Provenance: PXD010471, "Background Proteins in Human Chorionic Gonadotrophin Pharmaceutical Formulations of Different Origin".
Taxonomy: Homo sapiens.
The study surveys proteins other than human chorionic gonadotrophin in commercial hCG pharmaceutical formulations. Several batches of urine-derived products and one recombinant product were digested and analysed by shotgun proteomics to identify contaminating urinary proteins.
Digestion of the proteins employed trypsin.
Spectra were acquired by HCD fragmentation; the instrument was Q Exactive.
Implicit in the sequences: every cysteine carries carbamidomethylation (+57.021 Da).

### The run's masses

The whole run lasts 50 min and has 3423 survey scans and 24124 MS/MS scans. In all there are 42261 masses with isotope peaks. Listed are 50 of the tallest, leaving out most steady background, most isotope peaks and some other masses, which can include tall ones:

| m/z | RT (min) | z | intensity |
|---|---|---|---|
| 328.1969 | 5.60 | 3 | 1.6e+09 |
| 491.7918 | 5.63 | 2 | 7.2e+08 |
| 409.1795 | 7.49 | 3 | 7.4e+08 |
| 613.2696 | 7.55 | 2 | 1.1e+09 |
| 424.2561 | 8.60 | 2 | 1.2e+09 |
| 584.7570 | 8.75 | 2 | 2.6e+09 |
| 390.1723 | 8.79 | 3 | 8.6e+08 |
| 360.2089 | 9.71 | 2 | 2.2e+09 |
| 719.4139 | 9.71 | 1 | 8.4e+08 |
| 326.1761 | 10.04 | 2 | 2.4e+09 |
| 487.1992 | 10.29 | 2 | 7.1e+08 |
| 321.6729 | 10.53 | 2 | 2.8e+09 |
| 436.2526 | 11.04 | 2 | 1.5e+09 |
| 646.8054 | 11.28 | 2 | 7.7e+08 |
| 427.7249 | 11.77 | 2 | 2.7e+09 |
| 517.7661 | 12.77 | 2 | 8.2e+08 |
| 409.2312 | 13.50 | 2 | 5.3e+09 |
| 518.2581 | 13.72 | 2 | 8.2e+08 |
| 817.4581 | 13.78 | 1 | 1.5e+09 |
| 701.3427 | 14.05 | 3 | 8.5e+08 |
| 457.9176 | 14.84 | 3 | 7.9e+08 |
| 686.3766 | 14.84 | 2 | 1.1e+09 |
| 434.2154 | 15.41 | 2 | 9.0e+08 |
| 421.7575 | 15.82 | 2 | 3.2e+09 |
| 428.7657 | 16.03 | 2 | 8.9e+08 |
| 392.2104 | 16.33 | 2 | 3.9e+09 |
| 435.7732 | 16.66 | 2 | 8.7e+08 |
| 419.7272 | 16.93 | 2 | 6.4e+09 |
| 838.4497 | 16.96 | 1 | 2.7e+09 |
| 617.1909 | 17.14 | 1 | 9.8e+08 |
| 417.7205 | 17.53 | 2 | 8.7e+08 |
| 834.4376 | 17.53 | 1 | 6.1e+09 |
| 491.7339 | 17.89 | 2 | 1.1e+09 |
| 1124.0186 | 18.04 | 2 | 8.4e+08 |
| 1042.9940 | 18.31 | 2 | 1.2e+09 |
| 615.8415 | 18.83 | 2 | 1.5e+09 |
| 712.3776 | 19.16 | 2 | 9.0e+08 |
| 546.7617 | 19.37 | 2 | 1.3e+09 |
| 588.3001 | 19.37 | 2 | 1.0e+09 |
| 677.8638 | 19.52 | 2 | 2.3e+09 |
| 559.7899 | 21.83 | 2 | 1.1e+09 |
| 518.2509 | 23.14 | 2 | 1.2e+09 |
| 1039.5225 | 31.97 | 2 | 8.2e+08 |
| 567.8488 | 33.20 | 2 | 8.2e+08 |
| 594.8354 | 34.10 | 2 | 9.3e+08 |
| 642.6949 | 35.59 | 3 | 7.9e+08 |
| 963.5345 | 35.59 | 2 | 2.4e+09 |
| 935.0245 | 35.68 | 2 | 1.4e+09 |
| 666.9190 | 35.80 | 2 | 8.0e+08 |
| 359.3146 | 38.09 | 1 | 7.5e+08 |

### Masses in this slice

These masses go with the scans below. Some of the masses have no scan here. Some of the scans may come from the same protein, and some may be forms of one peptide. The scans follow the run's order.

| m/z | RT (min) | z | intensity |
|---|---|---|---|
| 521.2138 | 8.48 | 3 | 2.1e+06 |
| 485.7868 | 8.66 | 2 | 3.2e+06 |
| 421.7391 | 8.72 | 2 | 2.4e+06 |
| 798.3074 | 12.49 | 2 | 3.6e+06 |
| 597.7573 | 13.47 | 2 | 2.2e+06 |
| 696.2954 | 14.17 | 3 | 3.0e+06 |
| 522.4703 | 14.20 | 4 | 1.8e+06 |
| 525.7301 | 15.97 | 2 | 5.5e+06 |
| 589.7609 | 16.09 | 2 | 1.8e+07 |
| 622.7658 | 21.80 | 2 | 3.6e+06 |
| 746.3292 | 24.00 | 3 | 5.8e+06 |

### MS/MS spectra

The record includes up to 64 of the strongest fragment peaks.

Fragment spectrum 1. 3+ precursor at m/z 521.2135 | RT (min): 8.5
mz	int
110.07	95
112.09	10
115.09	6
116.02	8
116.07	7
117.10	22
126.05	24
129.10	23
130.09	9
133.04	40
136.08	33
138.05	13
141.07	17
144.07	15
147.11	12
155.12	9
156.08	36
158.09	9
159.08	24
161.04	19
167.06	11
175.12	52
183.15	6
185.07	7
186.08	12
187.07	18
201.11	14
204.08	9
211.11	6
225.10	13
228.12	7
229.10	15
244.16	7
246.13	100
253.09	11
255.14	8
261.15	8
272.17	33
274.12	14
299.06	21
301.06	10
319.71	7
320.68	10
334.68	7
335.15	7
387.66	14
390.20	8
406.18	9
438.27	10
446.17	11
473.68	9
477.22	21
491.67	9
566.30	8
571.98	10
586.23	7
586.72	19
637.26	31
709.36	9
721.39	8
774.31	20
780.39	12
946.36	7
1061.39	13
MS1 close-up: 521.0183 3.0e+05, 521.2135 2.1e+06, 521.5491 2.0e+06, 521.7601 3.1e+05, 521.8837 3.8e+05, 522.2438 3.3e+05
Candidate peptides:
- CIVQDGDHCAACR	confident, 99%
Ion assignments:
m/z 175.12: y1
m/z 335.15: y2
m/z 406.18: y3
m/z 477.22: y4
m/z 637.26: y5
m/z 774.31: y6
m/z 387.66: y6²⁺
m/z 946.36: y8
m/z 473.68: y8²⁺
m/z 1061.39: y9
m/z 274.12: b2
m/z 158.09: y1-NH3
m/z 586.23: y10-H2O²⁺
m/z 586.72: y10-NH3²⁺
m/z 133.04: a1
m/z 246.13: a2
m/z 225.10: internal-DH-CO
m/z 253.09: internal-DH
m/z 110.07: immonium H
m/z 112.09: immonium R-NH3

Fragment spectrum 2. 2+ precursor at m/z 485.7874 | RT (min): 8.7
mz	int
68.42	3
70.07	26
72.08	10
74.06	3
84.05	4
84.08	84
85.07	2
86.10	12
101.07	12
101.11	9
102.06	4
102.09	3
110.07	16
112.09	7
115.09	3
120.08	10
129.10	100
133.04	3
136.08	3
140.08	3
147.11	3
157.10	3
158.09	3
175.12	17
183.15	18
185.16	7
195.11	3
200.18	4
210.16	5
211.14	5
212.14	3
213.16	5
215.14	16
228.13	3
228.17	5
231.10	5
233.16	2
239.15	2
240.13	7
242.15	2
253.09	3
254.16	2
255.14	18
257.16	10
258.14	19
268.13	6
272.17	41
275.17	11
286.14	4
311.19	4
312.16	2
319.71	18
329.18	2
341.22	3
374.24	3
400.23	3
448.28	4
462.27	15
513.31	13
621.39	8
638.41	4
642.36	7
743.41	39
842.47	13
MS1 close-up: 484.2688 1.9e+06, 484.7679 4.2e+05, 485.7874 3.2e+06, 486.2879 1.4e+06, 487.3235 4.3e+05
Candidate peptides:
- KVTELQPR	confident, 99%
Ion assignments:
m/z 175.12: y1
m/z 272.17: y2
m/z 400.23: y3
m/z 513.31: y4
m/z 257.16: y4²⁺
m/z 642.36: y5
m/z 743.41: y6
m/z 842.47: y7
m/z 228.17: b2
m/z 158.09: y1-NH3
m/z 254.16: y2-H2O
m/z 255.14: y2-NH3
m/z 210.16: b2-H2O
m/z 211.14: b2-NH3
m/z 101.11: a1
m/z 200.18: a2
m/z 70.07: immonium P
m/z 72.08: immonium V
m/z 74.06: immonium T
m/z 84.05: immonium E-H2O
m/z 84.08: immonium K-NH3
m/z 86.10: immonium L/I
m/z 101.07: immonium Q
m/z 102.06: immonium E
m/z 112.09: immonium R-NH3

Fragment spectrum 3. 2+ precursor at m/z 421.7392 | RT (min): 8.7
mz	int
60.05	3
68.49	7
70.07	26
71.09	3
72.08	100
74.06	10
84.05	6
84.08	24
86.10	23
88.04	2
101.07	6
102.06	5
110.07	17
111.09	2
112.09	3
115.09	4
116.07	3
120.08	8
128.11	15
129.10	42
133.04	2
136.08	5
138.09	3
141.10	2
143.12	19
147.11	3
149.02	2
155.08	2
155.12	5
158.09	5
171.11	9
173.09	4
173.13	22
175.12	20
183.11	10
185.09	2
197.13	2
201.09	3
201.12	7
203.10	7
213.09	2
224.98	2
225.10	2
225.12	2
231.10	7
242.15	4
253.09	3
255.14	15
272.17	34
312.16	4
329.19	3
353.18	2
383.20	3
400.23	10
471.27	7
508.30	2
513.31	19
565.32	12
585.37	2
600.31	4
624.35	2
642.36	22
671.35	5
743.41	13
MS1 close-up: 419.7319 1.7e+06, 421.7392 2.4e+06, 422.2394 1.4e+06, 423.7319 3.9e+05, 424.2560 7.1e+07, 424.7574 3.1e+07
Compared with scan 2, the neutral mass is about 128.10 Da lighter. Recurring here: that scan's y1, y2, y3, y4, y5 and y6.
Candidate peptides:
- VTELQPR	confident, 99%
Ion assignments:
m/z 175.12: y1
m/z 272.17: y2
m/z 400.23: y3
m/z 513.31: y4
m/z 642.36: y5
m/z 743.41: y6
m/z 201.12: b2
m/z 158.09: y1-NH3
m/z 255.14: y2-NH3
m/z 383.20: y3-NH3
m/z 624.35: y5-H2O
m/z 183.11: b2-H2O
m/z 312.16: b3-H2O
m/z 173.13: a2
m/z 203.10: internal-TE-CO
m/z 213.09: internal-TE-H2O
m/z 231.10: internal-TE
m/z 70.07: immonium P
m/z 72.08: immonium V
m/z 74.06: immonium T
m/z 84.05: immonium E-H2O
m/z 86.10: immonium L/I
m/z 101.07: immonium Q
m/z 102.06: immonium E
m/z 112.09: immonium R-NH3
Likely co-fragmented peptide: GLAEAAGPR/2 at m/z 421.23, with b2 171.11, b3 242.15, y3 329.19, y5 471.27, y6 600.31, y7 671.35

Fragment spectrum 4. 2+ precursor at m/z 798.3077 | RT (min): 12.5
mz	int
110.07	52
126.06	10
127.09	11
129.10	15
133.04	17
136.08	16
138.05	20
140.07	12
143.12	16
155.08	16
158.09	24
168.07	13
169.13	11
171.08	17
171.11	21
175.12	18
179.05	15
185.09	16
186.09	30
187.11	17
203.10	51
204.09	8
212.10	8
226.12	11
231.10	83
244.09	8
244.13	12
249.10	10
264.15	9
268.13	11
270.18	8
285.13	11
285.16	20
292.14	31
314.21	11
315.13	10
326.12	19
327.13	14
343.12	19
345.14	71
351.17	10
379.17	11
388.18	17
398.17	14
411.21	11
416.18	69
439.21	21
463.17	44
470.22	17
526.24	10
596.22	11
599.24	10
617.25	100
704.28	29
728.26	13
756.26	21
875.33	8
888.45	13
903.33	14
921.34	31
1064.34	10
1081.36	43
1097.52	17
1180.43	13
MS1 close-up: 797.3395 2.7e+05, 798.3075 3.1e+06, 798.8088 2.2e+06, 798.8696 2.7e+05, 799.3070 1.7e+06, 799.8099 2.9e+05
Candidate peptides:
- TENAVCGCSPGHFC	confident, 99%
Ion assignments:
m/z 179.05: y1
m/z 326.12: y2
m/z 463.17: y3
m/z 617.25: y5
m/z 704.28: y6
m/z 921.34: y8
m/z 1081.36: y9
m/z 1180.43: y10
m/z 231.10: b2
m/z 345.14: b3
m/z 416.18: b4
m/z 903.33: y8-H2O
m/z 327.13: b3-H2O
m/z 398.17: b4-H2O
m/z 203.10: a2
m/z 388.18: a4
m/z 127.09: internal-PG-CO
m/z 143.12: internal-AV-CO
m/z 155.08: internal-PG
m/z 158.09: internal-NA-CO
m/z 171.11: internal-AV
m/z 185.09: internal-SP
m/z 186.09: internal-NA
m/z 244.09: internal-EN
m/z 285.13: internal-HF
m/z 285.16: internal-NAV
m/z 292.14: internal-PGH
m/z 315.13: internal-ENA
m/z 379.17: internal-SPGH
m/z 439.21: internal-PGHF
m/z 110.07: immonium H
m/z 133.04: immonium C(cam)

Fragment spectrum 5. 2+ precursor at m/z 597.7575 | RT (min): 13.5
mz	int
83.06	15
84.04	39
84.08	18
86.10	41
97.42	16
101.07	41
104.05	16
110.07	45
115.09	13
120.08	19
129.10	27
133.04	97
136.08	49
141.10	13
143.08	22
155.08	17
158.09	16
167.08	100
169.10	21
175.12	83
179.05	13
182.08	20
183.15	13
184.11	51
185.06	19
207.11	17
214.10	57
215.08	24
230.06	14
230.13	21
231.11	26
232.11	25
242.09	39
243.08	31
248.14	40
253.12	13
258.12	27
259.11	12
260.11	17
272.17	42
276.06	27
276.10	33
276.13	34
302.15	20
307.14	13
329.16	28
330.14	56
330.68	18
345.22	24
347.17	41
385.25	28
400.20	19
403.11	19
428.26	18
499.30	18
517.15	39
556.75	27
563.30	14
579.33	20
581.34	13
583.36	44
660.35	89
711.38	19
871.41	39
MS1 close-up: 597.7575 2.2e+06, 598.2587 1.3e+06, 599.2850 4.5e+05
Candidate peptides:
- QMCDPAM[Oxidation]GLR	probable, 95%
Ion assignments:
m/z 175.12: y1
m/z 345.22: y3
m/z 563.30: y5
m/z 660.35: y6
m/z 330.68: y6²⁺
m/z 260.11: b2
m/z 158.09: y1-NH3
m/z 428.26: y4-CH4SO
m/z 499.30: y5-CH4SO
m/z 871.41: y8-CH4SO
m/z 242.09: b2-H2O
m/z 243.08: b2-NH3
m/z 403.11: b3-NH3
m/z 517.15: b4-H2O
m/z 101.07: a1
m/z 232.11: a2
m/z 276.10: internal-AM[Oxidation]G
m/z 84.04: immonium Q-NH3
m/z 86.10: immonium L/I
m/z 104.05: immonium M
m/z 133.04: immonium C(cam)

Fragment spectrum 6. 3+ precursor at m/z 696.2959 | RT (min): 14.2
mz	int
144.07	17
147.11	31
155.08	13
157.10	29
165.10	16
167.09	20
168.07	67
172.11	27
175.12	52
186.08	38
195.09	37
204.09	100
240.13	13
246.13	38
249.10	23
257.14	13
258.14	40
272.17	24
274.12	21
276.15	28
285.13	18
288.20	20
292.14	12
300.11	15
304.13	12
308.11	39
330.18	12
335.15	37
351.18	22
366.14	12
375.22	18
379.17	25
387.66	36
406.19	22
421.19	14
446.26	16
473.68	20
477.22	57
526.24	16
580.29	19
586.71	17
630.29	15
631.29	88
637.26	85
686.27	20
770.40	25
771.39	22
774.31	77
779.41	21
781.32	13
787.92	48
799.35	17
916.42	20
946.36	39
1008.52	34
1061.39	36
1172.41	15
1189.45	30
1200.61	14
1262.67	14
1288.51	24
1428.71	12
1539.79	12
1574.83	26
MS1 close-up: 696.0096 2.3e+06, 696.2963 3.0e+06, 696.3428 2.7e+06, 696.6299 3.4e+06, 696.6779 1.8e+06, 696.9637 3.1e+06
Compared with scan 1, the neutral mass is about 525.25 Da heavier. Shared peaks include that scan's y3, y4, y5, y6, y6²⁺, y8, y8²⁺ and y9. Shifted by that mass: scan 1's b2 to 799.35 (b7 here).
Candidate peptides:
- SPGHFCIVQDGDHCAACR	confident, 99%
Ion assignments:
m/z 175.12: y1
m/z 335.15: y2
m/z 406.19: y3
m/z 477.22: y4
m/z 637.26: y5
m/z 774.31: y6
m/z 387.66: y6²⁺
m/z 946.36: y8
m/z 473.68: y8²⁺
m/z 1061.39: y9
m/z 1189.45: y10
m/z 1288.51: y11
m/z 781.32: y13²⁺
m/z 379.17: b4
m/z 526.24: b5
m/z 686.27: b6
m/z 799.35: b7
m/z 1172.41: y10-NH3
m/z 586.71: y10-NH3²⁺
m/z 157.10: a2
m/z 351.18: a4
m/z 292.14: internal-PGH
m/z 421.19: internal-FCI

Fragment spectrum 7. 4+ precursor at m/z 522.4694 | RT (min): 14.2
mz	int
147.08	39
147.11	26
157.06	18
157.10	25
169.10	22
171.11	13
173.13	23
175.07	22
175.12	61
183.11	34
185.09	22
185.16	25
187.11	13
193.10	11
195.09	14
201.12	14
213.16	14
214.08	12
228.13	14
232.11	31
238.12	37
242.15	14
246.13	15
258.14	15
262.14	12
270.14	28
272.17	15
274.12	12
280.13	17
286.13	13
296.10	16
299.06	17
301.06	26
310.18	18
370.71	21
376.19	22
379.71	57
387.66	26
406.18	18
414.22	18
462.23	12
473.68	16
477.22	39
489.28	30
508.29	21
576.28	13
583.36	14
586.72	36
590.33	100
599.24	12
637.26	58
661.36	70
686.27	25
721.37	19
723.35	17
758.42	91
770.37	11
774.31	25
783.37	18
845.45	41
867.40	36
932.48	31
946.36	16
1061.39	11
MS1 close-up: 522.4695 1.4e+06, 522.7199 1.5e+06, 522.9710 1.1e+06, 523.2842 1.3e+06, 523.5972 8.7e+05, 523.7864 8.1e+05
Same neutral mass as scan 6, at another charge and at about the same time. Shared peaks include scan 6's y3, y4, y5, y6, y6²⁺, y8, y8²⁺ and y9.
Candidate peptides:
- SPGHFCIVQDGDHCAACR	confident, 99%
Ion assignments:
m/z 175.12: y1
m/z 406.18: y3
m/z 477.22: y4
m/z 637.26: y5
m/z 774.31: y6
m/z 387.66: y6²⁺
m/z 946.36: y8
m/z 473.68: y8²⁺
m/z 1061.39: y9
m/z 185.09: b2
m/z 686.27: b6
m/z 586.72: y10-NH3²⁺
m/z 157.10: a2
m/z 599.24: internal-PGHFC

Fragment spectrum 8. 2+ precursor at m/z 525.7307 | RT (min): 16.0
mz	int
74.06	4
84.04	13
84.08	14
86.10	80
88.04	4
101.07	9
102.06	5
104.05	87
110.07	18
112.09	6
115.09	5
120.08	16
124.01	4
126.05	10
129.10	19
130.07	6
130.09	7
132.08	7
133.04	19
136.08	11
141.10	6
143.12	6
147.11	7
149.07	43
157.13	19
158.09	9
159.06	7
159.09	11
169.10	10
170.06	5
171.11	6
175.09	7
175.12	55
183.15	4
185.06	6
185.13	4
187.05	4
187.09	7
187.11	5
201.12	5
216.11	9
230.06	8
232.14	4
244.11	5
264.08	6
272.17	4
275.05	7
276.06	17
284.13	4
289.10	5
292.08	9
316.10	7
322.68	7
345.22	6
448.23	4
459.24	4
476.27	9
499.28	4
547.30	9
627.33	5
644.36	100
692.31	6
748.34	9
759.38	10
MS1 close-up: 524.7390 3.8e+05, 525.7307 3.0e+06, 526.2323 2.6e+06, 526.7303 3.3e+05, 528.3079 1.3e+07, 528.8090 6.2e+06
Candidate peptides:
- MCDPAMGLR	confident, 99%
Ion assignments:
m/z 175.12: y1
m/z 345.22: y3
m/z 476.27: y4
m/z 547.30: y5
m/z 644.36: y6
m/z 322.68: y6²⁺
m/z 759.38: y7
m/z 292.08: b2
m/z 158.09: y1-NH3
m/z 459.24: y4-NH3
m/z 627.33: y6-NH3
m/z 264.08: a2
m/z 141.10: internal-PA-CO
m/z 143.12: internal-GL-CO
m/z 169.10: internal-PA
m/z 171.11: internal-GL
m/z 276.06: internal-CD
m/z 284.13: internal-DPA
m/z 86.10: immonium L/I
m/z 88.04: immonium D
m/z 104.05: immonium M
m/z 112.09: immonium R-NH3
m/z 133.04: immonium C(cam)

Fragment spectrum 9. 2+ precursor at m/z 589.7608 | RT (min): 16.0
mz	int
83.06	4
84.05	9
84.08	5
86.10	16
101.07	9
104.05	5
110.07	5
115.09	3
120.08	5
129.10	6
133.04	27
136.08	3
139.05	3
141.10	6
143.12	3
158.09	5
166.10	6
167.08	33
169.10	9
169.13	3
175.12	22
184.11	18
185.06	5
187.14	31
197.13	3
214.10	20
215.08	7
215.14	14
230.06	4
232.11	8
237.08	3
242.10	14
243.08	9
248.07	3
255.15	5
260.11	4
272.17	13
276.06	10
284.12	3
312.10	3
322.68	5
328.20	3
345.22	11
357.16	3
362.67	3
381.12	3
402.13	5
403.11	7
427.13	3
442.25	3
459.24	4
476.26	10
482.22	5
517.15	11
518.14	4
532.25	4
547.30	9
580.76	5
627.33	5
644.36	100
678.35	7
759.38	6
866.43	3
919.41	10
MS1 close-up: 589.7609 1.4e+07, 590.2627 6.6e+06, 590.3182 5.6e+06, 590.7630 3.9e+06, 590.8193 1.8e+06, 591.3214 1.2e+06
Against scan 5, the neutral mass is about 15.99 Da lighter. Recurring here: that scan's b2, y1 and y3. Shifted by that mass, divided by the ion's charge: that scan's y5 to 547.30, y6 to 644.36, y6²⁺ to 322.68.
Candidate peptides:
- QMCDPAMGLR	confident, 99%
Ion assignments:
m/z 175.12: y1
m/z 345.22: y3
m/z 476.26: y4
m/z 547.30: y5
m/z 644.36: y6
m/z 322.68: y6²⁺
m/z 759.38: y7
m/z 919.41: y8
m/z 260.11: b2
m/z 158.09: y1-NH3
m/z 328.20: y3-NH3
m/z 459.24: y4-NH3
m/z 627.33: y6-NH3
m/z 242.10: b2-H2O
m/z 243.08: b2-NH3
m/z 402.13: b3-H2O
m/z 403.11: b3-NH3
m/z 517.15: b4-H2O
m/z 101.07: a1
m/z 232.11: a2
m/z 580.76: precursor-H2O²⁺
m/z 141.10: internal-PA-CO
m/z 169.10: internal-PA
m/z 248.07: internal-CD-CO
m/z 276.06: internal-CD
m/z 284.12: internal-DPA
m/z 357.16: internal-PAMG
m/z 84.05: immonium Q-NH3
m/z 86.10: immonium L/I
m/z 104.05: immonium M
m/z 133.04: immonium C(cam)

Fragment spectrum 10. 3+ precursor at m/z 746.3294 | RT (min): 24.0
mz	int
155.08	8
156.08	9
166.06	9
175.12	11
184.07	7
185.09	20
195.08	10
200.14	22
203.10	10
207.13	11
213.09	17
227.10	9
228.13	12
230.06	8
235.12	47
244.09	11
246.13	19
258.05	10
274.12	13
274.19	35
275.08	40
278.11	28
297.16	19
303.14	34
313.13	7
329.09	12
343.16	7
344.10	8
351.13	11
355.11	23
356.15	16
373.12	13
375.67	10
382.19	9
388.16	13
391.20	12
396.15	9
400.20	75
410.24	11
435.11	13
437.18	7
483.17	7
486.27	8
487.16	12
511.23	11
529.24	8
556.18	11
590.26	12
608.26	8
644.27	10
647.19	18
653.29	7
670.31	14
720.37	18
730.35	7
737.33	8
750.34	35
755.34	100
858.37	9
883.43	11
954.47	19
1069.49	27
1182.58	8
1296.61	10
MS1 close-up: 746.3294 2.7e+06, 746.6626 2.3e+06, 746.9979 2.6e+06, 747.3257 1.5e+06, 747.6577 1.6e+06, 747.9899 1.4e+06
Candidate peptides:
- ETCNCLYNIDAKPEEPHF	confident, 99%
Ion assignments:
m/z 303.14: y2
m/z 400.20: y3
m/z 529.24: y4
m/z 755.34: y6
m/z 883.43: y7
m/z 954.47: y8
m/z 1069.49: y9
m/z 1182.58: y10
m/z 1296.61: y11
m/z 730.35: y12²⁺
m/z 382.19: y3-H2O
m/z 511.23: y4-H2O
m/z 737.33: y6-H2O
m/z 213.09: b2-H2O
m/z 373.12: b3-H2O
m/z 487.16: b4-H2O
m/z 647.19: b5-H2O
m/z 203.10: a2
m/z 343.16: internal-NID
m/z 356.15: internal-PEE
m/z 388.16: internal-NCL
m/z 391.20: internal-LYN
m/z 435.11: internal-CNC
m/z 437.18: internal-CLY
m/z 590.26: internal-PEEPH

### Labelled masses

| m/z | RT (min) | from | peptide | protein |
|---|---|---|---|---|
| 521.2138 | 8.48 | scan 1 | CIVQDGDHCAACR | TNFRSF14 |
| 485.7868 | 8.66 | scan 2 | KVTELQPR | PRSS8 |
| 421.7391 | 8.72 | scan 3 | VTELQPR | PRSS8 |
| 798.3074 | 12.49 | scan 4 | TENAVCGCSPGHFC | TNFRSF14 |
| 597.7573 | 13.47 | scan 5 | QMCDPAM[Oxidation]GLR | TNFRSF14 |
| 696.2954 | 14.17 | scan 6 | SPGHFCIVQDGDHCAACR | TNFRSF14 |
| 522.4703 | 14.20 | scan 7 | SPGHFCIVQDGDHCAACR | TNFRSF14 |
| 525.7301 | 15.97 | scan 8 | MCDPAMGLR | TNFRSF14 |
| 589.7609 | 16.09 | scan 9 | QMCDPAMGLR | TNFRSF14 |
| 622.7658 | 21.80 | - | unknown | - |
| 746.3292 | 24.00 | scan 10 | ETCNCLYNIDAKPEEPHF | PRSS8 |

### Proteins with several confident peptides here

- Scans 1, 4, 5, 6, 7, 8 and 9: 5 peptides of Tumor necrosis factor receptor superfamily member 14 (TNFRSF14, Q92956). These scans cover residues 97-106 and 114-139 of its 283 residues.
- Scans 2, 3 and 10: 3 peptides of Prostasin (PRSS8, Q16651). These scans cover residues 199-216 and 284-291 of its 343 residues.